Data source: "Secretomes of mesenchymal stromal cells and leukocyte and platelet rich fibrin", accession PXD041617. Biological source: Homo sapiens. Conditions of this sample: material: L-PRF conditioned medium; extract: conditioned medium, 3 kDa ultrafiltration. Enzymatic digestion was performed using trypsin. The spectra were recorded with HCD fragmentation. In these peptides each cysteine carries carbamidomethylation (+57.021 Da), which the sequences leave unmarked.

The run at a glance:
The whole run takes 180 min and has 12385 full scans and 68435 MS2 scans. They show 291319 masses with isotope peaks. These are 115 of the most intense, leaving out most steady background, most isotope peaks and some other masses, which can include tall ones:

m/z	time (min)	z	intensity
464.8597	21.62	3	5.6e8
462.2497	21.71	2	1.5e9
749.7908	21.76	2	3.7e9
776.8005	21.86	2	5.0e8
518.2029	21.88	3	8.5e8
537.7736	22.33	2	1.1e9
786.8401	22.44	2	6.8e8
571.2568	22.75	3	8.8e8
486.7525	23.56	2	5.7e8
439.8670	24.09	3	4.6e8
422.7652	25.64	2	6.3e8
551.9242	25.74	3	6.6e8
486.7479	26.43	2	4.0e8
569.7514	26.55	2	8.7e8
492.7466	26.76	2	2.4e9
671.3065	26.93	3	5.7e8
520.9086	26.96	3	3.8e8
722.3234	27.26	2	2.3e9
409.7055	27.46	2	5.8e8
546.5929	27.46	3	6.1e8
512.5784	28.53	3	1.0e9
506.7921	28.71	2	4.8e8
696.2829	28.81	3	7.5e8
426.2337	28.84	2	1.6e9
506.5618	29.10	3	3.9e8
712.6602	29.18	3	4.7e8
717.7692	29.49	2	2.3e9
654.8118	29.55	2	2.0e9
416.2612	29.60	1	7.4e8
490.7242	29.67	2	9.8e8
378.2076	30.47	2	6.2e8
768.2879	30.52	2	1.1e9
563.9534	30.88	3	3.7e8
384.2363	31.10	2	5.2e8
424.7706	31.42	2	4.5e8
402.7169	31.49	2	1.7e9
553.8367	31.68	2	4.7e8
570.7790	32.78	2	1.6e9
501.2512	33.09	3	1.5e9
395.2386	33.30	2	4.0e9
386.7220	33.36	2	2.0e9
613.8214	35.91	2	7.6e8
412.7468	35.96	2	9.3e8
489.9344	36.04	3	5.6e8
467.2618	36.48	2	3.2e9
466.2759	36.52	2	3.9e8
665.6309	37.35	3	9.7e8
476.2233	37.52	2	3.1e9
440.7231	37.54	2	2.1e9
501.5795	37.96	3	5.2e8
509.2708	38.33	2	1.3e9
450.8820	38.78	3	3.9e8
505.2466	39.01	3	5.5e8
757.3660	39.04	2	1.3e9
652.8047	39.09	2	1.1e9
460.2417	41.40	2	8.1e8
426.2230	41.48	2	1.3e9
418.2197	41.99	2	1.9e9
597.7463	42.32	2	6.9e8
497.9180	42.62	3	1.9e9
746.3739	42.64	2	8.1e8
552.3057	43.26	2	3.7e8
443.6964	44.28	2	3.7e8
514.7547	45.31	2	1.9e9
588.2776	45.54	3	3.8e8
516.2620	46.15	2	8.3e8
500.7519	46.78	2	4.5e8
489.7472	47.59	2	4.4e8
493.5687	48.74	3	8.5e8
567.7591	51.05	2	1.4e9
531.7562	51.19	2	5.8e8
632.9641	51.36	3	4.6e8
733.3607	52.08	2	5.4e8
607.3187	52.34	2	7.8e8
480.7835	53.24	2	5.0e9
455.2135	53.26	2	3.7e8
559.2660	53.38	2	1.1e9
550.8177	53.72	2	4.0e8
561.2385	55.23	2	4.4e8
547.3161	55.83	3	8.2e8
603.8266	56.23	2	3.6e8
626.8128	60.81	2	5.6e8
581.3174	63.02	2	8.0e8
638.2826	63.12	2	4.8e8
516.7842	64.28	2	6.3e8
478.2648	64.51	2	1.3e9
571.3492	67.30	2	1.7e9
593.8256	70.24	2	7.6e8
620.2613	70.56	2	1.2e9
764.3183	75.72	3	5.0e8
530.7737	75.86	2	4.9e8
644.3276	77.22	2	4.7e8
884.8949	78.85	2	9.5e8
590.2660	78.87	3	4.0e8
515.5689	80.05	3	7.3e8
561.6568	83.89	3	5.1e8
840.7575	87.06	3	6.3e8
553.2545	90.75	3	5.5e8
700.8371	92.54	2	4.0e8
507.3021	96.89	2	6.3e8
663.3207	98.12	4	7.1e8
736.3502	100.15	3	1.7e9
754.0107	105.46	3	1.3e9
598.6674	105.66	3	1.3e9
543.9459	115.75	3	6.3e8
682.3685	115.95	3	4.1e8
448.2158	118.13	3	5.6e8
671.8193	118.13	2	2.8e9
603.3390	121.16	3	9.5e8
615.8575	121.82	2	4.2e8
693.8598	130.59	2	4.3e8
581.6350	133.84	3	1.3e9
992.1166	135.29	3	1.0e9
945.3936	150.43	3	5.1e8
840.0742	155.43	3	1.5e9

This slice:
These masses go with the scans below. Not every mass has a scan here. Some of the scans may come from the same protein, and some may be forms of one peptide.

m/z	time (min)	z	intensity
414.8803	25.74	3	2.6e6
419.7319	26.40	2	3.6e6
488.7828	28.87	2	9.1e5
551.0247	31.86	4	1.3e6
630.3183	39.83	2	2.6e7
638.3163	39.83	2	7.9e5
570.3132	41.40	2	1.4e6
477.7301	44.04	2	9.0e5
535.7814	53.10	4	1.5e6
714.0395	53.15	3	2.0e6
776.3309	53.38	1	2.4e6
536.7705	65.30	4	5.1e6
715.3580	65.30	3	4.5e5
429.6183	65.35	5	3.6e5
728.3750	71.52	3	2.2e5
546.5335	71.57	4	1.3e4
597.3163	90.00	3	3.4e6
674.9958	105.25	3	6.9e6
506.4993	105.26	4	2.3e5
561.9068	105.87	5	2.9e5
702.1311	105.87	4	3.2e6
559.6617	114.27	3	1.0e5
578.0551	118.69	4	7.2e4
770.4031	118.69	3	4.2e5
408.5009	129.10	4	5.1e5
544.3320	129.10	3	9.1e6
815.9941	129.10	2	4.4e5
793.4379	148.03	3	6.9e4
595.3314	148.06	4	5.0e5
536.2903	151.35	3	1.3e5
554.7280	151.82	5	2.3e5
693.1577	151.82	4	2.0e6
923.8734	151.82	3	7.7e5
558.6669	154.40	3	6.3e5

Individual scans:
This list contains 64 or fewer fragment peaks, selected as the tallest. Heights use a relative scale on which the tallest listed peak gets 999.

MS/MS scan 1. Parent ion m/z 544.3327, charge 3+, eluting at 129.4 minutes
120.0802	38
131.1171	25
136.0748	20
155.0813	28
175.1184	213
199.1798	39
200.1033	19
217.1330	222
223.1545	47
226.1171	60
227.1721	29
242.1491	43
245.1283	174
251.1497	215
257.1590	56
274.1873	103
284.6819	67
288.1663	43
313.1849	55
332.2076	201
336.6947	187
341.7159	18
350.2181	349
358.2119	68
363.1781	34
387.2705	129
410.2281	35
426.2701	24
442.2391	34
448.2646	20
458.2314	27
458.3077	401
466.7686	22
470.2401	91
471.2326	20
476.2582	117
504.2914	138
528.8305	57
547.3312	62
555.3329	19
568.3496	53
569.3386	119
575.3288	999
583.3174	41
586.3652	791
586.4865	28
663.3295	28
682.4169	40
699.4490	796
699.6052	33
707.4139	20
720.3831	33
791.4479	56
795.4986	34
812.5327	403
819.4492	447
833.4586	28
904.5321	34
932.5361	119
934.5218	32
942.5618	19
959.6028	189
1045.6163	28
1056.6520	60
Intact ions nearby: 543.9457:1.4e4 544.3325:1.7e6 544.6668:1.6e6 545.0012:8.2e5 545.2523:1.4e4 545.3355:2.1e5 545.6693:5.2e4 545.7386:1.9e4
Hits: {"HLVPGAPFLLQALVR": "99%"}
Peak identities:
120.0802	38	imm F
131.1171	25	?
136.0748	20	?
155.0813	28	int. PG
175.1184	213	y1
199.1798	39	?
200.1033	19	int. QA
217.1330	222	int. PF-CO
223.1545	47	a2
226.1171	60	int. PGA
227.1721	29	?
242.1491	43	int. LQ
245.1283	174	int. PF
251.1497	215	b2
257.1590	56	y2-NH3
274.1873	103	y2
284.6819	67	?
288.1663	43	b6++
313.1849	55	int. LQA
332.2076	201	b3-H2O
336.6947	187	b7++
341.7159	18	y6-NH3++
350.2181	349	b3
358.2119	68	int. PFL
363.1781	34	?
387.2705	129	y3
410.2281	35	b8++
426.2701	24	int. LLQA
442.2391	34	?
448.2646	20	?
458.2314	27	?
458.3077	401	y4
466.7686	22	b9++
470.2401	91	int. PGAPF
471.2326	20	?
476.2582	117	?
504.2914	138	b5
528.8305	57	y9++
547.3312	62	a6
555.3329	19	?
568.3496	53	?
569.3386	119	y5-NH3
575.3288	999	b6
583.3174	41	?
586.3652	791	y5
586.4865	28	?
663.3295	28	?
682.4169	40	y6-NH3
699.4490	796	y6
699.6052	33	?
707.4139	20	?
720.3831	33	?
791.4479	56	?
795.4986	34	?
812.5327	403	y7
819.4492	447	b8
833.4586	28	?
904.5321	34	a9
932.5361	119	b9
934.5218	32	?
942.5618	19	?
959.6028	189	y8
1045.6163	28	b10
1056.6520	60	y9

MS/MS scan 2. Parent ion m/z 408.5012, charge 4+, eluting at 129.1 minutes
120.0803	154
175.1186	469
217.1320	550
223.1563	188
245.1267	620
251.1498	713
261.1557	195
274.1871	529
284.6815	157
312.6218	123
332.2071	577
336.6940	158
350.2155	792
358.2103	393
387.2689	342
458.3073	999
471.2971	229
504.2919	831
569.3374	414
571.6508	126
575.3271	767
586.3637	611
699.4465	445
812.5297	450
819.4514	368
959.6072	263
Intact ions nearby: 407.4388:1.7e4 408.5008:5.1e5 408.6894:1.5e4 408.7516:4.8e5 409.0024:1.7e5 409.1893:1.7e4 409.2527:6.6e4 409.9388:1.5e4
Same neutral mass as scan 1, in a different charge state and at about the same time. The peaks in common include that scan's y1, y2, y3, y4, y5, y6, y7 and y8.
Hits: {"HLVPGAPFLLQALVR": "99%"}
Peak identities:
120.0803	154	imm F
175.1186	469	y1
217.1320	550	int. PF-CO
223.1563	188	a2
245.1267	620	int. PF
251.1498	713	b2
261.1557	195	?
274.1871	529	y2
284.6815	157	?
312.6218	123	?
332.2071	577	b3-H2O
336.6940	158	b7++
350.2155	792	b3
358.2103	393	int. PFL
387.2689	342	y3
458.3073	999	y4
471.2971	229	int. PFLL
504.2919	831	b5
569.3374	414	y5-NH3
571.6508	126	?
575.3271	767	b6
586.3637	611	y5
699.4465	445	y6
812.5297	450	y7
819.4514	368	b8
959.6072	263	y8

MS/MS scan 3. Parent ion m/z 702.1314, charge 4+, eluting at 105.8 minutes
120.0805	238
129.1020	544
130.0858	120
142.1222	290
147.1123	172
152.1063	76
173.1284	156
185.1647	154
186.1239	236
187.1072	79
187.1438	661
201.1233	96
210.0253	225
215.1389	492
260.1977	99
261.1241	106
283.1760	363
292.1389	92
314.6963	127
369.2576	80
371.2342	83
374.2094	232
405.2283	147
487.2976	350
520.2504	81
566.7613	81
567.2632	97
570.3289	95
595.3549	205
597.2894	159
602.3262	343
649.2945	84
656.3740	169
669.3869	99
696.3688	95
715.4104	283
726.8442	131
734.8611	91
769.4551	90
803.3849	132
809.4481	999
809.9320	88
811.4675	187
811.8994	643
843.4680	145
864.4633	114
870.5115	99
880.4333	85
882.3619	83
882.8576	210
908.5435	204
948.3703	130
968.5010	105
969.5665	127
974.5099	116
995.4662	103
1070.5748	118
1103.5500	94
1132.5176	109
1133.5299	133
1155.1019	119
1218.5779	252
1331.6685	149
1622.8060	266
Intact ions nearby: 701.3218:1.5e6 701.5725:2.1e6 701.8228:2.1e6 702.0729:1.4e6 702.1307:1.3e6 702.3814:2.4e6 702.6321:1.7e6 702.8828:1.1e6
Hits: {"ITPGKPYILTVPGHLDEMQLDIQAR": "99%"}
Peak identities:
120.0805	238	?
129.1020	544	?
130.0858	120	?
142.1222	290	?
147.1123	172	?
152.1063	76	?
173.1284	156	?
185.1647	154	?
186.1239	236	?
187.1072	79	?
187.1438	661	a2
201.1233	96	?
210.0253	225	?
215.1389	492	b2
260.1977	99	?
261.1241	106	?
283.1760	363	int. PGK
292.1389	92	int. PGH
314.6963	127	?
369.2576	80	?
371.2342	83	?
374.2094	232	y3
405.2283	147	?
487.2976	350	y4
520.2504	81	int. PGHLD
566.7613	81	?
567.2632	97	?
570.3289	95	?
595.3549	205	?
597.2894	159	?
602.3262	343	y5
649.2945	84	int. PGHLDE
656.3740	169	int. PGKPYI
669.3869	99	b13++
696.3688	95	?
715.4104	283	y6
726.8442	131	?
734.8611	91	y12++
769.4551	90	?
803.3849	132	y14-NH3++
809.4481	999	?
809.9320	88	?
811.4675	187	?
811.8994	643	y14++
843.4680	145	y7
864.4633	114	y23+++
870.5115	99	b8
880.4333	85	?
882.3619	83	?
882.8576	210	?
908.5435	204	?
948.3703	130	?
968.5010	105	y17++
969.5665	127	?
974.5099	116	y8
995.4662	103	?
1070.5748	118	?
1103.5500	94	y9
1132.5176	109	?
1133.5299	133	?
1155.1019	119	y20++
1218.5779	252	y10
1331.6685	149	y11
1622.8060	266	y14

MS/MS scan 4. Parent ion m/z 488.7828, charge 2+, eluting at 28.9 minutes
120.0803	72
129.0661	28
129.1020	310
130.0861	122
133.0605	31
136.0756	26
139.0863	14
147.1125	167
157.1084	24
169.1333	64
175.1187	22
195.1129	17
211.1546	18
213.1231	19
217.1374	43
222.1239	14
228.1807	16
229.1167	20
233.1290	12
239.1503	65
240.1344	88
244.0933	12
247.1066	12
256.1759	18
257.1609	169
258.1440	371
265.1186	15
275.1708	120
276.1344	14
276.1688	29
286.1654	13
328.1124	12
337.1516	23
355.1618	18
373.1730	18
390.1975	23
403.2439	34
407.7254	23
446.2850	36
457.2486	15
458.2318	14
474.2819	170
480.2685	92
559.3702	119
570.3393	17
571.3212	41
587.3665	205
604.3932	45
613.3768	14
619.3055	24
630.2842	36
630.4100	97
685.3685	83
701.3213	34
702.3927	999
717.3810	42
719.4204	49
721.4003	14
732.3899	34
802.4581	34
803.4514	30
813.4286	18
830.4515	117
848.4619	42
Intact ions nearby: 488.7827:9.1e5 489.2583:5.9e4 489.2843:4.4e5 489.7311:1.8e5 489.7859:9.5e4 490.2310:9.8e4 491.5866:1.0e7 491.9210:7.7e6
Hits: {"RVFALDQK": "99%"}
Peak identities:
120.0803	72	imm F
129.0661	28	?
129.1020	310	y1-H2O
130.0861	122	y1-NH3
133.0605	31	?
136.0756	26	?
139.0863	14	?
147.1125	167	y1
157.1084	24	?
169.1333	64	?
175.1187	22	?
195.1129	17	?
211.1546	18	?
213.1231	19	?
217.1374	43	?
222.1239	14	?
228.1807	16	a2
229.1167	20	int. LD
233.1290	12	?
239.1503	65	b2-NH3
240.1344	88	?
244.0933	12	int. DQ
247.1066	12	?
256.1759	18	b2
257.1609	169	y2-H2O
258.1440	371	y2-NH3
265.1186	15	?
275.1708	120	y2
276.1344	14	?
276.1688	29	?
286.1654	13	?
328.1124	12	?
337.1516	23	?
355.1618	18	?
373.1730	18	y3-NH3
390.1975	23	y3
403.2439	34	b3
407.7254	23	?
446.2850	36	a4
457.2486	15	?
458.2318	14	?
474.2819	170	b4
480.2685	92	parent-NH3++
559.3702	119	a5
570.3393	17	b5-NH3
571.3212	41	?
587.3665	205	b5
604.3932	45	?
613.3768	14	?
619.3055	24	?
630.2842	36	?
630.4100	97	?
685.3685	83	b6-NH3
701.3213	34	?
702.3927	999	b6
717.3810	42	?
719.4204	49	?
721.4003	14	?
732.3899	34	?
802.4581	34	a7
803.4514	30	?
813.4286	18	b7-NH3
830.4515	117	b7
848.4619	42	?

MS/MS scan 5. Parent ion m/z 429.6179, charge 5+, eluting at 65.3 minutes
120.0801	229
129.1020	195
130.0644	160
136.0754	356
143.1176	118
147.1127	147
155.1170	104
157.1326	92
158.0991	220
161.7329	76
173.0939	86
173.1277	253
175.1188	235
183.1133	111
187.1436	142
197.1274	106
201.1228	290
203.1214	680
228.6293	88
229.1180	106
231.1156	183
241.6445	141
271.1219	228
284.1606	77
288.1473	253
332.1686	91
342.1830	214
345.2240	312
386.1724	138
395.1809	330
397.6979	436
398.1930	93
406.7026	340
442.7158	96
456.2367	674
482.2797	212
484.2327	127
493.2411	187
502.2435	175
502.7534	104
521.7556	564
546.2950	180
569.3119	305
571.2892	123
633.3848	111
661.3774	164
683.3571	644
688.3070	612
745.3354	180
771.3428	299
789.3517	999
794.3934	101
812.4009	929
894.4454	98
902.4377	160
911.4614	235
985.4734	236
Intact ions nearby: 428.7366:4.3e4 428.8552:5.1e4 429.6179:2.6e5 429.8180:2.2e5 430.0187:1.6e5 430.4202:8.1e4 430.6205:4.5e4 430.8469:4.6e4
Hits: {"MRPSTDTITVMVENSHGLR": "99%"}
Peak identities:
120.0801	229	?
129.1020	195	?
130.0644	160	?
136.0754	356	?
143.1176	118	?
147.1127	147	?
155.1170	104	?
157.1326	92	?
158.0991	220	?
161.7329	76	?
173.0939	86	?
173.1277	253	int. TV-CO
175.1188	235	y1
183.1133	111	int. TV-H2O
187.1436	142	?
197.1274	106	?
201.1228	290	int. TV
203.1214	680	int. VM-CO
228.6293	88	?
229.1180	106	int. VE
231.1156	183	int. VM
241.6445	141	y4++
271.1219	228	b2-NH3
284.1606	77	?
288.1473	253	b2
332.1686	91	?
342.1830	214	y6++
345.2240	312	y3
386.1724	138	b7-H2O++
395.1809	330	b7++
397.6979	436	y7-H2O++
398.1930	93	y7-NH3++
406.7026	340	y7++
442.7158	96	b8-H2O++
456.2367	674	y8++
482.2797	212	y4
484.2327	127	?
493.2411	187	b9-H2O++
502.2435	175	b9++
502.7534	104	?
521.7556	564	y9++
546.2950	180	?
569.3119	305	y5
571.2892	123	y10++
633.3848	111	?
661.3774	164	?
683.3571	644	y6
688.3070	612	b6
745.3354	180	?
771.3428	299	b7-H2O
789.3517	999	b7
794.3934	101	y7-H2O
812.4009	929	y7
894.4454	98	y8-NH3
902.4377	160	b8
911.4614	235	y8
985.4734	236	b18++

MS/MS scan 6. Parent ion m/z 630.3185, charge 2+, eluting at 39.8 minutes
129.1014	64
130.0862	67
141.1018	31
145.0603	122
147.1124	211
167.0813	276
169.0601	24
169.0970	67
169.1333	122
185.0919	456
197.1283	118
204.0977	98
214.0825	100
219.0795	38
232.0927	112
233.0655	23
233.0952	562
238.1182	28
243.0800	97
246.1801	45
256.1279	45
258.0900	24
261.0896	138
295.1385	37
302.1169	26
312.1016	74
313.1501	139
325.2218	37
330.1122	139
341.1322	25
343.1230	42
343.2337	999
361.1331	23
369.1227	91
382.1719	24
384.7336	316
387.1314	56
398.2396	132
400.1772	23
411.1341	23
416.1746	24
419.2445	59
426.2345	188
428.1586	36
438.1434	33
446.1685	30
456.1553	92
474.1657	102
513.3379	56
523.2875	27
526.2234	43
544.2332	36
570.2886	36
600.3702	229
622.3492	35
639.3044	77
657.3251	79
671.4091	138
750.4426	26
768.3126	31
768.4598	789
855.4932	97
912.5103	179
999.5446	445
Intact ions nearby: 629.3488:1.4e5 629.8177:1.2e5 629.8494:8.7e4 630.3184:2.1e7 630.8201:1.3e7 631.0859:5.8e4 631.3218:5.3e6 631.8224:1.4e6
Hits: {"EMSGSPASGIPVK": "99%"}
Peak identities:
129.1014	64	y1-H2O
130.0862	67	y1-NH3
141.1018	31	int. PA-CO
145.0603	122	int. SG
147.1124	211	y1
167.0813	276	int. SP-H2O
169.0601	24	?
169.0970	67	int. PA
169.1333	122	int. PV-CO
185.0919	456	int. SP
197.1283	118	int. PV
204.0977	98	?
214.0825	100	int. SGS-H2O
219.0795	38	int. MS
232.0927	112	int. SGS
233.0655	23	?
233.0952	562	a2
238.1182	28	int. SPA-H2O
243.0800	97	b2-H2O
246.1801	45	y2
256.1279	45	int. SPA
258.0900	24	?
261.0896	138	b2
295.1385	37	?
302.1169	26	?
312.1016	74	?
313.1501	139	int. GSPA
325.2218	37	y3-H2O
330.1122	139	b3-H2O
341.1322	25	?
343.1230	42	?
343.2337	999	y3
361.1331	23	?
369.1227	91	?
382.1719	24	?
384.7336	316	y8++
387.1314	56	b4-H2O
398.2396	132	?
400.1772	23	?
411.1341	23	?
416.1746	24	?
419.2445	59	y9-H2O++
426.2345	188	int. PASGI
428.1586	36	?
438.1434	33	?
446.1685	30	?
456.1553	92	?
474.1657	102	b5-H2O
513.3379	56	y5
523.2875	27	int. PASGIP
526.2234	43	?
544.2332	36	?
570.2886	36	?
600.3702	229	y6
622.3492	35	?
639.3044	77	?
657.3251	79	?
671.4091	138	y7
750.4426	26	y8-H2O
768.3126	31	?
768.4598	789	y8
855.4932	97	y9
912.5103	179	y10
999.5446	445	y11

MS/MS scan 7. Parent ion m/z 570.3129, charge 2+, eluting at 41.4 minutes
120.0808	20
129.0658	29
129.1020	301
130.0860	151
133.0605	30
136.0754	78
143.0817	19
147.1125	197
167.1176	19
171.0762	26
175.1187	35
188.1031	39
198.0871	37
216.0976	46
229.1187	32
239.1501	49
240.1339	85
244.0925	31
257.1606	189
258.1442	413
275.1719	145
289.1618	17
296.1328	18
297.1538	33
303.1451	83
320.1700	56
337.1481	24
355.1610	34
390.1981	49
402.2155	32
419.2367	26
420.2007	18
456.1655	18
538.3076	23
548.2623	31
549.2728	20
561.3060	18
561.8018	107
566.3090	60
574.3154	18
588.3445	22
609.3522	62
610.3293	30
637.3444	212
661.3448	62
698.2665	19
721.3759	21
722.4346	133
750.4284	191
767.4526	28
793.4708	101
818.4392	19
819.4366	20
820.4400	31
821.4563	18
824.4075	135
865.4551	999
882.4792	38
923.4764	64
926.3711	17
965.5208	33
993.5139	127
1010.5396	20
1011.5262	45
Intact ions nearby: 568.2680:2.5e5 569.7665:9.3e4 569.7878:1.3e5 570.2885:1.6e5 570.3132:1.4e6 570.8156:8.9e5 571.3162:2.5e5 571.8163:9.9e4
Relative to scan 4, this peptide measures about 163.06 Da heavier. Shared peaks include scan 4's y1, y2 and y3. Moved by the same mass: that scan's b2 to 419.2367 (b3 here), b3 to 566.3090 (b4 here), b4 to 637.3444 (b5 here), b5 to 750.4284 (b6 here), b6 to 865.4551 (b7 here).
Hits: {"YRVFALDQK": "99%"}
Peak identities:
120.0808	20	imm F
129.0658	29	?
129.1020	301	y1-H2O
130.0860	151	y1-NH3
133.0605	30	?
136.0754	78	imm Y
143.0817	19	?
147.1125	197	y1
167.1176	19	?
171.0762	26	?
175.1187	35	?
188.1031	39	?
198.0871	37	?
216.0976	46	int. DQ-CO
229.1187	32	int. LD
239.1501	49	?
240.1339	85	?
244.0925	31	int. DQ
257.1606	189	y2-H2O
258.1442	413	y2-NH3
275.1719	145	y2
289.1618	17	?
296.1328	18	?
297.1538	33	?
303.1451	83	b2-NH3
320.1700	56	b2
337.1481	24	?
355.1610	34	?
390.1981	49	y3
402.2155	32	b3-NH3
419.2367	26	b3
420.2007	18	?
456.1655	18	?
538.3076	23	?
548.2623	31	?
549.2728	20	b4-NH3
561.3060	18	parent-H2O++
561.8018	107	parent-NH3++
566.3090	60	b4
574.3154	18	y5
588.3445	22	?
609.3522	62	a5
610.3293	30	?
637.3444	212	b5
661.3448	62	?
698.2665	19	?
721.3759	21	y6
722.4346	133	a6
750.4284	191	b6
767.4526	28	?
793.4708	101	?
818.4392	19	?
819.4366	20	?
820.4400	31	?
821.4563	18	?
824.4075	135	?
865.4551	999	b7
882.4792	38	?
923.4764	64	?
926.3711	17	?
965.5208	33	a8
993.5139	127	b8
1010.5396	20	?
1011.5262	45	?

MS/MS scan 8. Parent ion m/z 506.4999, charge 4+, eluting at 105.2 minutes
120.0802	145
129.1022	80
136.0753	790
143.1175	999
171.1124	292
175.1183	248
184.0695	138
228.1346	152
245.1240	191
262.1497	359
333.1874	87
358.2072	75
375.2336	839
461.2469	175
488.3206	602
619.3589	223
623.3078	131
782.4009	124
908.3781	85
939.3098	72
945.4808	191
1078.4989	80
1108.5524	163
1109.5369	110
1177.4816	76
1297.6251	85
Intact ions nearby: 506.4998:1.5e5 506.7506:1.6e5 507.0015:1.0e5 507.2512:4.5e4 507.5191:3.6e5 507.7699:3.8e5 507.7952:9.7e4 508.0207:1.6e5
Hits: {"AVGSGATFSHYYYMILSR": "99%"}
Peak identities:
120.0802	145	imm F
129.1022	80	?
136.0753	790	imm Y
143.1175	999	a2
171.1124	292	b2
175.1183	248	y1
184.0695	138	?
228.1346	152	b3
245.1240	191	y2-NH3
262.1497	359	y2
333.1874	87	?
358.2072	75	y3-NH3
375.2336	839	y3
461.2469	175	?
488.3206	602	y4
619.3589	223	y5
623.3078	131	y9++
782.4009	124	?
908.3781	85	?
939.3098	72	?
945.4808	191	y7
1078.4989	80	b11
1108.5524	163	y8
1109.5369	110	?
1177.4816	76	?
1297.6251	85	?

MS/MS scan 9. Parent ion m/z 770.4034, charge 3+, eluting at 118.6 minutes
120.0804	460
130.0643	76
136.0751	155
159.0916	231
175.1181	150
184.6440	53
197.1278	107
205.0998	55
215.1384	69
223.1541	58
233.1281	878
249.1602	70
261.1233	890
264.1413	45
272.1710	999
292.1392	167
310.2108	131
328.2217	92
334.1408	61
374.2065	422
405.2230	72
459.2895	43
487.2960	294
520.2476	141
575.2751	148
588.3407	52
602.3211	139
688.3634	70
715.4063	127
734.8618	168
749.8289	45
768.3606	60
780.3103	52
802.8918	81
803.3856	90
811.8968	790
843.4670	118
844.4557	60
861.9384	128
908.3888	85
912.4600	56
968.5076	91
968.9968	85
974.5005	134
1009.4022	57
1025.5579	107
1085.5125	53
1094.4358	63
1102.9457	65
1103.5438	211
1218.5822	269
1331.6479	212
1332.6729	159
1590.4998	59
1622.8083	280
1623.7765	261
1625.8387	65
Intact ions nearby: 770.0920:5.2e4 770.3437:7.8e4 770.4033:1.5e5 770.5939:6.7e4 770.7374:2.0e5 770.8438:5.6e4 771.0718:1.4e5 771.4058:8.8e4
Compared with scan 3, this peptide measures about 496.31 Da lighter. Shared peaks include that scan's y7, y8, y9, y10, y11, y12++, y14 and y14++. Shifted by that mass: scan 3's b8 to 374.2065 (b3 here).
Hits: {"PYILTVPGHLDEMQLDIQAR": "98%"}
Peak identities:
120.0804	460	?
130.0643	76	?
136.0751	155	imm Y
159.0916	231	?
175.1181	150	y1
184.6440	53	?
197.1278	107	int. VP
205.0998	55	?
215.1384	69	int. LT
223.1541	58	?
233.1281	878	a2
249.1602	70	?
261.1233	890	b2
264.1413	45	?
272.1710	999	?
292.1392	167	int. PGH
310.2108	131	int. ILT-H2O
328.2217	92	int. ILT
334.1408	61	?
374.2065	422	b3
405.2230	72	int. PGHL
459.2895	43	?
487.2960	294	b4
520.2476	141	int. PGHLD
575.2751	148	?
588.3407	52	b5
602.3211	139	y5
688.3634	70	?
715.4063	127	y6
734.8618	168	y12++
749.8289	45	?
768.3606	60	?
780.3103	52	?
802.8918	81	y14-H2O++
803.3856	90	y14-NH3++
811.8968	790	y14++
843.4670	118	y7
844.4557	60	?
861.9384	128	?
908.3888	85	?
912.4600	56	?
968.5076	91	b17++
968.9968	85	?
974.5005	134	y8
1009.4022	57	?
1025.5579	107	?
1085.5125	53	?
1094.4358	63	?
1102.9457	65	?
1103.5438	211	y9
1218.5822	269	y10
1331.6479	212	y11
1332.6729	159	?
1590.4998	59	?
1622.8083	280	y14
1623.7765	261	?
1625.8387	65	?

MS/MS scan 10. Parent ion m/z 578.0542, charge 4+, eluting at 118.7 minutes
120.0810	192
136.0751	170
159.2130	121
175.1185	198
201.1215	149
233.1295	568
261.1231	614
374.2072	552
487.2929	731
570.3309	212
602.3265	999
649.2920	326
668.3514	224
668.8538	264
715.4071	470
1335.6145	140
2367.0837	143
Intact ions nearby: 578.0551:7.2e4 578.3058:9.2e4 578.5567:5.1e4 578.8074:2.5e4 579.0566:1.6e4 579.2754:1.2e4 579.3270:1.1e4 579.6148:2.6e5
The same neutral mass as scan 9, in a different charge state and at about the same time. The peaks in common include scan 9's b2, b3, b4, y1, y5 and y6.
Hits: {"PYILTVPGHLDEMQLDIQAR": "90%"}
Peak identities:
120.0810	192	?
136.0751	170	imm Y
159.2130	121	?
175.1185	198	y1
201.1215	149	int. TV
233.1295	568	a2
261.1231	614	b2
374.2072	552	b3
487.2929	731	b4
570.3309	212	b5-H2O
602.3265	999	y5
649.2920	326	int. PGHLDE
668.3514	224	b12++
668.8538	264	b12++ iso1
715.4071	470	y6
1335.6145	140	?
2367.0837	143	?

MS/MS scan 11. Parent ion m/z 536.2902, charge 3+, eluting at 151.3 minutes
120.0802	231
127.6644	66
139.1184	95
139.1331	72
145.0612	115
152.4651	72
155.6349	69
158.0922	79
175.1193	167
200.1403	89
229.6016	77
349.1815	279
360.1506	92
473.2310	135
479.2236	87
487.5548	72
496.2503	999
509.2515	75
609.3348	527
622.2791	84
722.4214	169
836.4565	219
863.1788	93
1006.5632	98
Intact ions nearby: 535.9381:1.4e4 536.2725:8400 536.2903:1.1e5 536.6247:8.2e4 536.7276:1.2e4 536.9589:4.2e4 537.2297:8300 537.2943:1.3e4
Hits: {"[+43.0058]-TTNIQGINLLFSSR": "90%"}
Peak identities:
120.0802	231	imm F
127.6644	66	?
139.1184	95	?
139.1331	72	?
145.0612	115	b1
152.4651	72	?
155.6349	69	?
158.0922	79	y1-NH3
175.1193	167	y1
200.1403	89	?
229.6016	77	?
349.1815	279	y3
360.1506	92	b3
473.2310	135	b4
479.2236	87	y4-NH3
487.5548	72	?
496.2503	999	y4
509.2515	75	?
609.3348	527	y5
622.2791	84	?
722.4214	169	y6
836.4565	219	y7
863.1788	93	?
1006.5632	98	y9

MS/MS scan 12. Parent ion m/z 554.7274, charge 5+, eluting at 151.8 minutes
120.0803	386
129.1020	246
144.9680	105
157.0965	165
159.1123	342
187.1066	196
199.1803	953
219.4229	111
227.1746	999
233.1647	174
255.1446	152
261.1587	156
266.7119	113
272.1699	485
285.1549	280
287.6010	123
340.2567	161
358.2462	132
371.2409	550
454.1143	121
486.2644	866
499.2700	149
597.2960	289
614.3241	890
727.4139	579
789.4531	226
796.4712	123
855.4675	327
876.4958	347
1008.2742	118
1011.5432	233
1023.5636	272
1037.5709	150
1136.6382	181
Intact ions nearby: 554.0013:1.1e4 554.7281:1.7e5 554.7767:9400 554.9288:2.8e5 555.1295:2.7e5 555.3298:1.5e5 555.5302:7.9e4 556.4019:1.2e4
Hits: {"LLLFSPSVVHLGVPLSVGVQLQDVPR": "90%"}
Peak identities:
120.0803	386	imm F
129.1020	246	int. GV-CO
144.9680	105	?
157.0965	165	int. GV
159.1123	342	int. SV-CO
187.1066	196	int. SV
199.1803	953	a2
219.4229	111	?
227.1746	999	b2
233.1647	174	int. LF-CO
255.1446	152	y2-NH3
261.1587	156	int. LF
266.7119	113	?
272.1699	485	y2
285.1549	280	int. GVQ
287.6010	123	?
340.2567	161	b3
358.2462	132	?
371.2409	550	y3
454.1143	121	?
486.2644	866	y4
499.2700	149	?
597.2960	289	y5-NH3
614.3241	890	y5
727.4139	579	y6
789.4531	226	?
796.4712	123	?
855.4675	327	y7
876.4958	347	?
1008.2742	118	?
1011.5432	233	y9
1023.5636	272	?
1037.5709	150	?
1136.6382	181	?

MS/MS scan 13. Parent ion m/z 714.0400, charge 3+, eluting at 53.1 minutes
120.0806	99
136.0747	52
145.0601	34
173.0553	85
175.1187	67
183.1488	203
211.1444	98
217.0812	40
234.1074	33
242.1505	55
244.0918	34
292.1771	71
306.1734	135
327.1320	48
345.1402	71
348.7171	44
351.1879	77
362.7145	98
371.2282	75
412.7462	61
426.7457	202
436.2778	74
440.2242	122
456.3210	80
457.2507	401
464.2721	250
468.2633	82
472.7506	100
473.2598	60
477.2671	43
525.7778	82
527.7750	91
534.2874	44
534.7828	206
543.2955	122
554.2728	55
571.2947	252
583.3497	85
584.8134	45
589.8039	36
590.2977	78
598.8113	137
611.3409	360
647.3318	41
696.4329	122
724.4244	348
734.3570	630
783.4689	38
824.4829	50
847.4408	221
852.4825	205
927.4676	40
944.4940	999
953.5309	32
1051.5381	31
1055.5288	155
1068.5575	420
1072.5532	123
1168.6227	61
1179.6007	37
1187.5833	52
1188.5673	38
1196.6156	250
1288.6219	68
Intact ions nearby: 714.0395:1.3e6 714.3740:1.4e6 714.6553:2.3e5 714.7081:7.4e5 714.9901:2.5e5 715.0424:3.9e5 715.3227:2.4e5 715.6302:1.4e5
Hits: {"RGHLFLQTDQPIYNPGQR": "99%"}
Peak identities:
120.0806	99	imm F
136.0747	52	imm Y
145.0601	34	?
173.0553	85	?
175.1187	67	y1
183.1488	203	int. PI-CO
211.1444	98	int. PI
217.0812	40	int. TD
234.1074	33	?
242.1505	55	int. LQ
244.0918	34	int. DQ
292.1771	71	?
306.1734	135	b5++
327.1320	48	int. QTD-H2O
345.1402	71	int. QTD
348.7171	44	?
351.1879	77	b3
362.7145	98	b6++
371.2282	75	?
412.7462	61	?
426.7457	202	b7++
436.2778	74	a4
440.2242	122	y4-NH3
456.3210	80	?
457.2507	401	y4
464.2721	250	b4
468.2633	82	b8-H2O++
472.7506	100	y8++
473.2598	60	?
477.2671	43	b8++
525.7778	82	b9-H2O++
527.7750	91	?
534.2874	44	?
534.7828	206	b9++
543.2955	122	?
554.2728	55	y5-NH3
571.2947	252	y5
583.3497	85	a5
584.8134	45	?
589.8039	36	b10-H2O++
590.2977	78	b10-NH3++
598.8113	137	b10++
611.3409	360	b5
647.3318	41	b11++
696.4329	122	a6
724.4244	348	b6
734.3570	630	y6
783.4689	38	?
824.4829	50	a7
847.4408	221	y7
852.4825	205	b7
927.4676	40	y8-NH3
944.4940	999	y8
953.5309	32	b8
1051.5381	31	b9-NH3
1055.5288	155	y9-NH3
1068.5575	420	b9
1072.5532	123	y9
1168.6227	61	a10
1179.6007	37	?
1187.5833	52	y10
1188.5673	38	?
1196.6156	250	b10
1288.6219	68	y11

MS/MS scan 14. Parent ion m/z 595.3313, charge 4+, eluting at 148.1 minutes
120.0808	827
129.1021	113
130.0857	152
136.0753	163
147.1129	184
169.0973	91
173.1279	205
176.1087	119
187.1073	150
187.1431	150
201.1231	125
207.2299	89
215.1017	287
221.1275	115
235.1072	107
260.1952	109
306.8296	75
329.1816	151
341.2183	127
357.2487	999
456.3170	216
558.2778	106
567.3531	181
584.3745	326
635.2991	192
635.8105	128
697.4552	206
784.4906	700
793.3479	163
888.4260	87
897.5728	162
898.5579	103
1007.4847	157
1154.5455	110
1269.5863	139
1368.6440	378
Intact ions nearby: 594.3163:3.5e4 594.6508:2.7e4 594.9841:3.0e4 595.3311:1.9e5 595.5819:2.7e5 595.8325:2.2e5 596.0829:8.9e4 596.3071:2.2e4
Hits: {"VDFTLSSERDFALLSLQVPLK": "99%"}
Peak identities:
120.0808	827	imm F
129.1021	113	y1-H2O
130.0857	152	y1-NH3
136.0753	163	?
147.1129	184	y1
169.0973	91	?
173.1279	205	int. LS-CO
176.1087	119	?
187.1073	150	a2
187.1431	150	?
201.1231	125	int. LS
207.2299	89	?
215.1017	287	b2
221.1275	115	?
235.1072	107	?
260.1952	109	y2
306.8296	75	?
329.1816	151	int. SLQ
341.2183	127	int. LQV
357.2487	999	y3
456.3170	216	y4
558.2778	106	?
567.3531	181	y5-NH3
584.3745	326	y5
635.2991	192	?
635.8105	128	?
697.4552	206	y6
784.4906	700	y7
793.3479	163	?
888.4260	87	?
897.5728	162	y8
898.5579	103	?
1007.4847	157	?
1154.5455	110	?
1269.5863	139	?
1368.6440	378	b12

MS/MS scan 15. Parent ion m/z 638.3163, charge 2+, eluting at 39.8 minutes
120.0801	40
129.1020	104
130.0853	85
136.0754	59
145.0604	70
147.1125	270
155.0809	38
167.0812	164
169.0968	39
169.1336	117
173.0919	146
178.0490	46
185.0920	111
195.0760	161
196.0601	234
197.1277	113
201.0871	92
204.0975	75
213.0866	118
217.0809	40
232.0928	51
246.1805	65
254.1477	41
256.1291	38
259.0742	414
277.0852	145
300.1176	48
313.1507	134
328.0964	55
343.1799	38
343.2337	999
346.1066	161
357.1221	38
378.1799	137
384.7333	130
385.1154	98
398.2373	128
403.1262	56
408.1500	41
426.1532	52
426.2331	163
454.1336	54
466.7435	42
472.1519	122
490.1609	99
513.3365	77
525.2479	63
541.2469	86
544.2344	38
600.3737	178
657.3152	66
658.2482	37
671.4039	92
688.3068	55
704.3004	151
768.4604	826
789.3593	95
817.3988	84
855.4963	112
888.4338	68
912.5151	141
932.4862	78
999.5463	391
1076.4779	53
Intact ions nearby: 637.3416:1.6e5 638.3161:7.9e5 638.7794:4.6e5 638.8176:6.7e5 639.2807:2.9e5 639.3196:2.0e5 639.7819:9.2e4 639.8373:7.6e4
Relative to scan 6, this peptide measures about 16.00 Da heavier. Shared peaks include that scan's y5, y6, y7, y8, y8++, y9, y10 and y11. Moved by the same mass: that scan's b2 to 277.0852.
Hits: {"EM[+15.9949]SGSPASGIPVK": "99%"}
Peak identities:
120.0801	40	?
129.1020	104	y1-H2O
130.0853	85	y1-NH3
136.0754	59	?
145.0604	70	int. SG
147.1125	270	y1
155.0809	38	?
167.0812	164	int. SP-H2O
169.0968	39	int. PA
169.1336	117	int. PV-CO
173.0919	146	?
178.0490	46	?
185.0920	111	int. SP
195.0760	161	?
196.0601	234	?
197.1277	113	int. PV
201.0871	92	?
204.0975	75	?
213.0866	118	b2-CH4SO
217.0809	40	?
232.0928	51	int. SGS
246.1805	65	y2
254.1477	41	?
256.1291	38	int. SPA
259.0742	414	b2-H2O
277.0852	145	b2
300.1176	48	b3-CH4SO
313.1507	134	int. GSPA
328.0964	55	?
343.1799	38	?
343.2337	999	y3
346.1066	161	b3-H2O
357.1221	38	?
378.1799	137	?
384.7333	130	y8++
385.1154	98	?
398.2373	128	?
403.1262	56	b4-H2O
408.1500	41	?
426.1532	52	?
426.2331	163	int. PASGI
454.1336	54	?
466.7435	42	?
472.1519	122	?
490.1609	99	b5-H2O
513.3365	77	y5
525.2479	63	?
541.2469	86	?
544.2344	38	?
600.3737	178	y6
657.3152	66	?
658.2482	37	b7-H2O
671.4039	92	y7
688.3068	55	?
704.3004	151	?
768.4604	826	y8
789.3593	95	?
817.3988	84	?
855.4963	112	y9
888.4338	68	?
912.5151	141	y10
932.4862	78	?
999.5463	391	y11
1076.4779	53	?

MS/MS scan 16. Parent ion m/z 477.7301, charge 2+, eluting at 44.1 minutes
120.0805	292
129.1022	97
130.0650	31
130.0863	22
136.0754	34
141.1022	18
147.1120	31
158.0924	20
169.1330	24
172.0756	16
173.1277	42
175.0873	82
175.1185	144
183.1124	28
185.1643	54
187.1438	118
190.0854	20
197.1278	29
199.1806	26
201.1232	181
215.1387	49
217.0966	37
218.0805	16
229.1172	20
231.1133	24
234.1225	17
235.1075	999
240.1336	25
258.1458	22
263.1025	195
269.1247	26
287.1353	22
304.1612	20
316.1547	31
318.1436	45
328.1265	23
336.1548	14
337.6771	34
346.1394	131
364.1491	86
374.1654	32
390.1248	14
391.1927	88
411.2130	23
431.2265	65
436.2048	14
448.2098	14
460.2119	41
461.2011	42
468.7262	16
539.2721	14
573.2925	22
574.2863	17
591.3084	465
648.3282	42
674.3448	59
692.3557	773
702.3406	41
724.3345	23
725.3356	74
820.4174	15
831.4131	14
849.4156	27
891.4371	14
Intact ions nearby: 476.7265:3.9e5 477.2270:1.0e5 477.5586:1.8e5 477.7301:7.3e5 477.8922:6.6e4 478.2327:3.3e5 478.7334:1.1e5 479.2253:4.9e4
Hits: {"DFTLSSER": "98%"}
Peak identities:
120.0805	292	imm F
129.1022	97	?
130.0650	31	?
130.0863	22	?
136.0754	34	?
141.1022	18	?
147.1120	31	?
158.0924	20	y1-NH3
169.1330	24	?
172.0756	16	?
173.1277	42	int. LS-CO
175.0873	82	?
175.1185	144	y1
183.1124	28	int. LS-H2O
185.1643	54	?
187.1438	118	int. TL-CO
190.0854	20	?
197.1278	29	int. TL-H2O
199.1806	26	?
201.1232	181	int. LS
215.1387	49	int. TL
217.0966	37	?
218.0805	16	?
229.1172	20	?
231.1133	24	?
234.1225	17	?
235.1075	999	a2
240.1336	25	?
258.1458	22	?
263.1025	195	b2
269.1247	26	?
287.1353	22	y2-NH3
304.1612	20	y2
316.1547	31	?
318.1436	45	?
328.1265	23	?
336.1548	14	a3
337.6771	34	y6-H2O++
346.1394	131	b3-H2O
364.1491	86	b3
374.1654	32	y3-NH3
390.1248	14	?
391.1927	88	y3
411.2130	23	y7-H2O++
431.2265	65	?
436.2048	14	?
448.2098	14	?
460.2119	41	y4-H2O
461.2011	42	y4-NH3
468.7262	16	parent-H2O++
539.2721	14	?
573.2925	22	y5-H2O
574.2863	17	y5-NH3
591.3084	465	y5
648.3282	42	?
674.3448	59	y6-H2O
692.3557	773	y6
702.3406	41	?
724.3345	23	?
725.3356	74	?
820.4174	15	?
831.4131	14	?
849.4156	27	?
891.4371	14	?

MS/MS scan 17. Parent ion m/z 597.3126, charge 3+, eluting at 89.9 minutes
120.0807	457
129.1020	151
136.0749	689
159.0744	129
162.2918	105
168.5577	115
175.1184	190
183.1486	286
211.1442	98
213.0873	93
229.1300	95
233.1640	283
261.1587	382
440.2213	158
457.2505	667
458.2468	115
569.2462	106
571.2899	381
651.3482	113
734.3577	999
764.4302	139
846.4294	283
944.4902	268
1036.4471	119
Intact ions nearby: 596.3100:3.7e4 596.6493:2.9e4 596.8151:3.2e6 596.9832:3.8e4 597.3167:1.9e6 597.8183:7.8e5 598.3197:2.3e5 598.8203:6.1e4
Compared with scan 13, the neutral mass is about 350.18 Da lighter. Shared peaks include that scan's y1, y4, y5, y6 and y8. Shifted by that mass: that scan's b5 to 261.1587 (b2 here), b10 to 846.4294 (b7 here).
Hits: {"LFLQTDQPIYNPGQR": "90%"}
Peak identities:
120.0807	457	imm F
129.1020	151	?
136.0749	689	imm Y
159.0744	129	?
162.2918	105	?
168.5577	115	?
175.1184	190	y1
183.1486	286	int. PI-CO
211.1442	98	int. PI
213.0873	93	?
229.1300	95	y4++
233.1640	283	a2
261.1587	382	b2
440.2213	158	y4-NH3
457.2505	667	y4
458.2468	115	?
569.2462	106	?
571.2899	381	y5
651.3482	113	?
734.3577	999	y6
764.4302	139	?
846.4294	283	b7
944.4902	268	y8
1036.4471	119	?

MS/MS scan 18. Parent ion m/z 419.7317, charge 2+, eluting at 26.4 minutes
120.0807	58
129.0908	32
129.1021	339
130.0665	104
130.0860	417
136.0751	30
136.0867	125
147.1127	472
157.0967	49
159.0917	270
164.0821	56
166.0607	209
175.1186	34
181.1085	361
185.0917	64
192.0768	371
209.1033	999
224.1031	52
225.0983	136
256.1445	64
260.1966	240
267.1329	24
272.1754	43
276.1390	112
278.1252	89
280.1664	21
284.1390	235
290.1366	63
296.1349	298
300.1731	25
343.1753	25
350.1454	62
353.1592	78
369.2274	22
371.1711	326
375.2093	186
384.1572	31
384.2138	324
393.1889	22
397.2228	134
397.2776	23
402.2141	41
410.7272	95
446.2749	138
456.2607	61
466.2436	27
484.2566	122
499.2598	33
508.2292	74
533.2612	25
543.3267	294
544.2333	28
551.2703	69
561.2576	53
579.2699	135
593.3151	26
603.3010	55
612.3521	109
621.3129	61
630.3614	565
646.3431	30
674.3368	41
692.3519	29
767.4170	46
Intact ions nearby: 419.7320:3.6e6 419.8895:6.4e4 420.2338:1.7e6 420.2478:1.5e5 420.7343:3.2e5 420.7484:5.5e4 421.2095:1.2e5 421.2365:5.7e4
Hits: {"AHSPWLK": "99%"}
Peak identities:
120.0807	58	?
129.0908	32	?
129.1021	339	y1-H2O
130.0665	104	?
130.0860	417	y1-NH3
136.0751	30	?
136.0867	125	?
147.1127	472	y1
157.0967	49	int. SP-CO
159.0917	270	imm W
164.0821	56	?
166.0607	209	?
175.1186	34	?
181.1085	361	a2
185.0917	64	int. SP
192.0768	371	?
209.1033	999	b2
224.1031	52	?
225.0983	136	int. HS
256.1445	64	int. PW-CO
260.1966	240	y2
267.1329	24	?
272.1754	43	int. WL-CO
276.1390	112	?
278.1252	89	b3-H2O
280.1664	21	?
284.1390	235	int. PW
290.1366	63	b5++
296.1349	298	b3
300.1731	25	int. WL
343.1753	25	?
350.1454	62	?
353.1592	78	int. SPW-H2O
369.2274	22	?
371.1711	326	int. SPW
375.2093	186	y6-H2O++
384.1572	31	?
384.2138	324	y6++
393.1889	22	b4
397.2228	134	int. PWL
397.2776	23	?
402.2141	41	?
410.7272	95	parent-H2O++
446.2749	138	y3
456.2607	61	?
466.2436	27	?
484.2566	122	int. SPWL
499.2598	33	?
508.2292	74	int. HSPW
533.2612	25	?
543.3267	294	y4
544.2333	28	?
551.2703	69	a5
561.2576	53	b5-H2O
579.2699	135	b5
593.3151	26	?
603.3010	55	?
612.3521	109	y5-H2O
621.3129	61	?
630.3614	565	y5
646.3431	30	?
674.3368	41	b6-H2O
692.3519	29	b6
767.4170	46	y6

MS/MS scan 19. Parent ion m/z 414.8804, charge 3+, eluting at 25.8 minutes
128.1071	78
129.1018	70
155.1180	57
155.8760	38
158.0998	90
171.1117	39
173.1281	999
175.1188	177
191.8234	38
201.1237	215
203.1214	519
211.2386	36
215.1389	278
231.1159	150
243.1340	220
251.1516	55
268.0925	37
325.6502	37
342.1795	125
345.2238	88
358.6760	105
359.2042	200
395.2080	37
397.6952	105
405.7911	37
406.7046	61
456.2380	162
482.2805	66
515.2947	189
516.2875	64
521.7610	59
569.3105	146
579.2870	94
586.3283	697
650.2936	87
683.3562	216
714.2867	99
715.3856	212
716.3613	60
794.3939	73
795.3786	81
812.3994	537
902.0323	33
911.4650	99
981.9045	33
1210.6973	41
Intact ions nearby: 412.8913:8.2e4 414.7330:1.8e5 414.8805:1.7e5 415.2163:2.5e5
Against scan 5, this peptide measures about 901.43 Da lighter. Shared peaks include that scan's y5, y6, y6++, y7, y7++, y8, y8++ and y9++.
Hits: {"TVMVENSHGLR": "99%"}
Peak identities:
128.1071	78	?
129.1018	70	?
155.1180	57	?
155.8760	38	?
158.0998	90	?
171.1117	39	int. GL
173.1281	999	a2
175.1188	177	y1
191.8234	38	?
201.1237	215	b2
203.1214	519	int. VM-CO
211.2386	36	?
215.1389	278	?
231.1159	150	int. VM
243.1340	220	?
251.1516	55	?
268.0925	37	?
325.6502	37	?
342.1795	125	y6++
345.2238	88	y3
358.6760	105	?
359.2042	200	?
395.2080	37	?
397.6952	105	y7-H2O++
405.7911	37	?
406.7046	61	y7++
456.2380	162	y8++
482.2805	66	y4
515.2947	189	?
516.2875	64	?
521.7610	59	y9++
569.3105	146	y5
579.2870	94	?
586.3283	697	?
650.2936	87	?
683.3562	216	y6
714.2867	99	?
715.3856	212	?
716.3613	60	?
794.3939	73	y7-H2O
795.3786	81	y7-NH3
812.3994	537	y7
902.0323	33	?
911.4650	99	y8
981.9045	33	?
1210.6973	41	?

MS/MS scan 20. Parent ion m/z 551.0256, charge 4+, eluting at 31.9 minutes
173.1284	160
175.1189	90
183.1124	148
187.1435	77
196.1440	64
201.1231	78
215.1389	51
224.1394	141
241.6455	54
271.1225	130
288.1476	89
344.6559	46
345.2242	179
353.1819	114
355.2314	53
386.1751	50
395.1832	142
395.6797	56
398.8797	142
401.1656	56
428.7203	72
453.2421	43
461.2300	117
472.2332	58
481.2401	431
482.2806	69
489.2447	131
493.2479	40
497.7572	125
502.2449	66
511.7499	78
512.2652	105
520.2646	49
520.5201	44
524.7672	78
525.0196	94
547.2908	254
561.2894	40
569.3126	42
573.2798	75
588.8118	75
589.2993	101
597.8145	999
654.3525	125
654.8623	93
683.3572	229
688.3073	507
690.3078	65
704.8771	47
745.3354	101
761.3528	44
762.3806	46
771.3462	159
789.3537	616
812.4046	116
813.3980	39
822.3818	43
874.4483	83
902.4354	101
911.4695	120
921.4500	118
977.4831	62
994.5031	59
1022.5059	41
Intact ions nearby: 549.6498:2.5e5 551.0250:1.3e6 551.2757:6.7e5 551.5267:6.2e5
Hits: unknown

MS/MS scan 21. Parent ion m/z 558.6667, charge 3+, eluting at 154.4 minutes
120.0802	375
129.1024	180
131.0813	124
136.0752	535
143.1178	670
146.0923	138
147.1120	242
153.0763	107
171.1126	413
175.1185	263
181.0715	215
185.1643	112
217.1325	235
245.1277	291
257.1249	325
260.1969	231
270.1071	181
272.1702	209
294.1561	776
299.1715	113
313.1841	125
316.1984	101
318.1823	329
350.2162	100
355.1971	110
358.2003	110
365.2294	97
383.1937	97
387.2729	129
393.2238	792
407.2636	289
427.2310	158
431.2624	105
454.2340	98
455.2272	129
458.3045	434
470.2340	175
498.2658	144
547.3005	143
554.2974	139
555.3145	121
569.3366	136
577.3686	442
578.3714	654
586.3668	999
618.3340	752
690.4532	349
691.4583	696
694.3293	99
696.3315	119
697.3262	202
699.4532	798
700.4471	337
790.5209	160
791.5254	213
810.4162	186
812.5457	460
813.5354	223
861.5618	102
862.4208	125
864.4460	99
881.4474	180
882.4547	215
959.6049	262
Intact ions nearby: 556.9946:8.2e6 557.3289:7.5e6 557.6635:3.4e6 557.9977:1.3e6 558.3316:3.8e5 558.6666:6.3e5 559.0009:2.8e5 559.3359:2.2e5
Compared with scan 1, this peptide measures about 43.00 Da heavier. The peaks in common include scan 1's y1, y3, y4, y5, y6, y7 and y8. Shifted by that mass, divided by the ion's charge: scan 1's b2 to 294.1561, b3 to 393.2238, b5 to 547.3005, b6 to 618.3340, b7++ to 358.2003.
Hits: {"[+43.0058]-HLVPGAPFLLQALVR": "85%"}
Peak identities:
120.0802	375	imm F
129.1024	180	?
131.0813	124	?
136.0752	535	?
143.1178	670	?
146.0923	138	?
147.1120	242	?
153.0763	107	a1
171.1126	413	?
175.1185	263	y1
181.0715	215	b1
185.1643	112	?
217.1325	235	?
245.1277	291	?
257.1249	325	?
260.1969	231	?
270.1071	181	?
272.1702	209	?
294.1561	776	b2
299.1715	113	?
313.1841	125	?
316.1984	101	?
318.1823	329	?
350.2162	100	?
355.1971	110	?
358.2003	110	b7++
365.2294	97	a3
383.1937	97	?
387.2729	129	y3
393.2238	792	b3
407.2636	289	?
427.2310	158	?
431.2624	105	?
454.2340	98	?
455.2272	129	?
458.3045	434	y4
470.2340	175	?
498.2658	144	?
547.3005	143	b5
554.2974	139	?
555.3145	121	?
569.3366	136	y5-NH3
577.3686	442	?
578.3714	654	?
586.3668	999	y5
618.3340	752	b6
690.4532	349	?
691.4583	696	?
694.3293	99	?
696.3315	119	?
697.3262	202	?
699.4532	798	y6
700.4471	337	?
790.5209	160	?
791.5254	213	?
810.4162	186	?
812.5457	460	y7
813.5354	223	?
861.5618	102	?
862.4208	125	?
864.4460	99	?
881.4474	180	?
882.4547	215	?
959.6049	262	y8

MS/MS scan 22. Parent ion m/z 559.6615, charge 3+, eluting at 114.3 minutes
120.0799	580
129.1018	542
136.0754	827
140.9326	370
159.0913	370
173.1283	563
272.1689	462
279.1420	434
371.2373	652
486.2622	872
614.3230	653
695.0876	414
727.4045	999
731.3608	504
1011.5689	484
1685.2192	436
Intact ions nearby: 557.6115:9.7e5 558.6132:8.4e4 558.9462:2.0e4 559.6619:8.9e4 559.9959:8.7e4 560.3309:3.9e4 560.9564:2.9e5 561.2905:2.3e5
Against scan 12, this peptide measures about 1092.64 Da lighter. Recurring here: scan 12's y2, y3, y4, y5 and y6.
Hits: {"LGVPLSVGVQLQDVPR": "90%"}
Peak identities:
120.0799	580	?
129.1018	542	?
136.0754	827	?
140.9326	370	?
159.0913	370	?
173.1283	563	?
272.1689	462	y2
279.1420	434	?
371.2373	652	y3
486.2622	872	y4
614.3230	653	y5
695.0876	414	?
727.4045	999	y6
731.3608	504	?
1011.5689	484	?
1685.2192	436	?

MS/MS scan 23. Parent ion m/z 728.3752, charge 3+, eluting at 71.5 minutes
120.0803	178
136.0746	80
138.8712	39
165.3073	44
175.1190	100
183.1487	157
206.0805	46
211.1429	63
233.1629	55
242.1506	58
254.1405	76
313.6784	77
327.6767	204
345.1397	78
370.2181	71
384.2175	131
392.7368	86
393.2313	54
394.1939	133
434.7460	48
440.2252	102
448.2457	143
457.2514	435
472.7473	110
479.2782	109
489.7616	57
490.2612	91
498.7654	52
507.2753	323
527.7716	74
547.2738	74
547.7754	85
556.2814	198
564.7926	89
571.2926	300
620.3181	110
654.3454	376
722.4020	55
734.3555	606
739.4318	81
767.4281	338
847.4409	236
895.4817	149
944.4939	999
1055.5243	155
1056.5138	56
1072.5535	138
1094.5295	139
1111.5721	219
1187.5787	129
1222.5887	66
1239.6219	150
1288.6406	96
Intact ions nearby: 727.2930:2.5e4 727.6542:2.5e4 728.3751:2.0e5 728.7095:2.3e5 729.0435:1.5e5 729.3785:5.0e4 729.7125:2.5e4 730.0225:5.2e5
Against scan 13, the neutral mass is about 43.01 Da heavier. The peaks in common include that scan's y5, y6, y7, y8, y8++, y9, y10 and y11. Moved by the same mass, divided by the ion's charge: scan 13's b3 to 394.1939, b4 to 507.2753, b5 to 654.3454, b5++ to 327.6767, b6 to 767.4281.
Hits: {"[+43.0058]-RGHLFLQTDQPIYNPGQR": "85%"}
Peak identities:
120.0803	178	imm F
136.0746	80	imm Y
138.8712	39	?
165.3073	44	?
175.1190	100	y1
183.1487	157	int. PI-CO
206.0805	46	?
211.1429	63	int. PI
233.1629	55	?
242.1506	58	int. LQ
254.1405	76	b4++
313.6784	77	?
327.6767	204	b5++
345.1397	78	int. QTD
370.2181	71	?
384.2175	131	b6++
392.7368	86	?
393.2313	54	?
394.1939	133	b3
434.7460	48	?
440.2252	102	y4-NH3
448.2457	143	b7++
457.2514	435	y4
472.7473	110	y8++
479.2782	109	?
489.7616	57	b8-H2O++
490.2612	91	int. FLQT
498.7654	52	b8++
507.2753	323	b4
527.7716	74	?
547.2738	74	b9-H2O++
547.7754	85	b9-NH3++
556.2814	198	b9++
564.7926	89	?
571.2926	300	y5
620.3181	110	b10++
654.3454	376	b5
722.4020	55	?
734.3555	606	y6
739.4318	81	a6
767.4281	338	b6
847.4409	236	y7
895.4817	149	b7
944.4939	999	y8
1055.5243	155	y9-NH3
1056.5138	56	?
1072.5535	138	y9
1094.5295	139	b9-NH3
1111.5721	219	b9
1187.5787	129	y10
1222.5887	66	b10-NH3
1239.6219	150	b10
1288.6406	96	y11

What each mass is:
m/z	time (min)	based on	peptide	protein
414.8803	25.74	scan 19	TVMVENSHGLR	C4B (or a close relative)
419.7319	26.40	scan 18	AHSPWLK	C4B (or a close relative)
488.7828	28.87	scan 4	RVFALDQK	C4B (or a close relative)
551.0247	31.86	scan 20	unknown	-
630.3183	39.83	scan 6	EMSGSPASGIPVK	C4B (or a close relative)
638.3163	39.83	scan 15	EM[+15.9949]SGSPASGIPVK	C4B (or a close relative)
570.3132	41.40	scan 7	YRVFALDQK	C4B (or a close relative)
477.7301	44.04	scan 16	DFTLSSER	C4B (or a close relative)
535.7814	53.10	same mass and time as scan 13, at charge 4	RGHLFLQTDQPIYNPGQR	C4B (or a close relative)
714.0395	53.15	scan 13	RGHLFLQTDQPIYNPGQR	C4B (or a close relative)
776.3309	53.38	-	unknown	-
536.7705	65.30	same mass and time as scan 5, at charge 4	MRPSTDTITVMVENSHGLR	C4B (or a close relative)
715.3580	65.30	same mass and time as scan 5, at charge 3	MRPSTDTITVMVENSHGLR	C4B (or a close relative)
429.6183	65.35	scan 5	MRPSTDTITVMVENSHGLR	C4B (or a close relative)
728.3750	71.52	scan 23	[+43.0058]-RGHLFLQTDQPIYNPGQR	C4B (or a close relative)
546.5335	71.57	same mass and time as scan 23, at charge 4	[+43.0058]-RGHLFLQTDQPIYNPGQR	C4B (or a close relative)
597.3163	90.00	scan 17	LFLQTDQPIYNPGQR	C4B (or a close relative)
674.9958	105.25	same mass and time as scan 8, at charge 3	AVGSGATFSHYYYMILSR	C4B (or a close relative)
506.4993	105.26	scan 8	AVGSGATFSHYYYMILSR	C4B (or a close relative)
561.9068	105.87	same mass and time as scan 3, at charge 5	ITPGKPYILTVPGHLDEMQLDIQAR	C4B (or a close relative)
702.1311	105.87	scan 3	ITPGKPYILTVPGHLDEMQLDIQAR	C4B (or a close relative)
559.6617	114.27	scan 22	LGVPLSVGVQLQDVPR	C4B (or a close relative)
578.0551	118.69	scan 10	PYILTVPGHLDEMQLDIQAR	C4B (or a close relative)
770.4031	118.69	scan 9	PYILTVPGHLDEMQLDIQAR	C4B (or a close relative)
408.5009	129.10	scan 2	HLVPGAPFLLQALVR	C4B (or a close relative)
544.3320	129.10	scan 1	HLVPGAPFLLQALVR	C4B (or a close relative)
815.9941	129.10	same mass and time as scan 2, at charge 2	HLVPGAPFLLQALVR	C4B (or a close relative)
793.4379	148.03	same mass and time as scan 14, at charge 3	VDFTLSSERDFALLSLQVPLK	C4B (or a close relative)
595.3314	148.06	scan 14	VDFTLSSERDFALLSLQVPLK	C4B (or a close relative)
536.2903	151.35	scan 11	[+43.0058]-TTNIQGINLLFSSR	C4B (or a close relative)
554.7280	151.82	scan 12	LLLFSPSVVHLGVPLSVGVQLQDVPR	C4B (or a close relative)
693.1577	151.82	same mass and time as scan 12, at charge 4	LLLFSPSVVHLGVPLSVGVQLQDVPR	C4B (or a close relative)
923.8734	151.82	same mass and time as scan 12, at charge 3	LLLFSPSVVHLGVPLSVGVQLQDVPR	C4B (or a close relative)
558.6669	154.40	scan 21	[+43.0058]-HLVPGAPFLLQALVR	C4B (or a close relative)

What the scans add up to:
- Scans 1, 2, 3, 4, 5, 6, 7, 8, 9, 10, 11, 12, 13, 14, 15, 16, 17, 18, 19, 21, 22 and 23: 17 peptides of Complement C4-B (C4B, P0C0L5). These scans cover residues 23-48, 72-92, 112-118, 124-155, 158-185, 245-269, 377-404 and 495-512 of its 1744 residues. Each could also come from a close relative.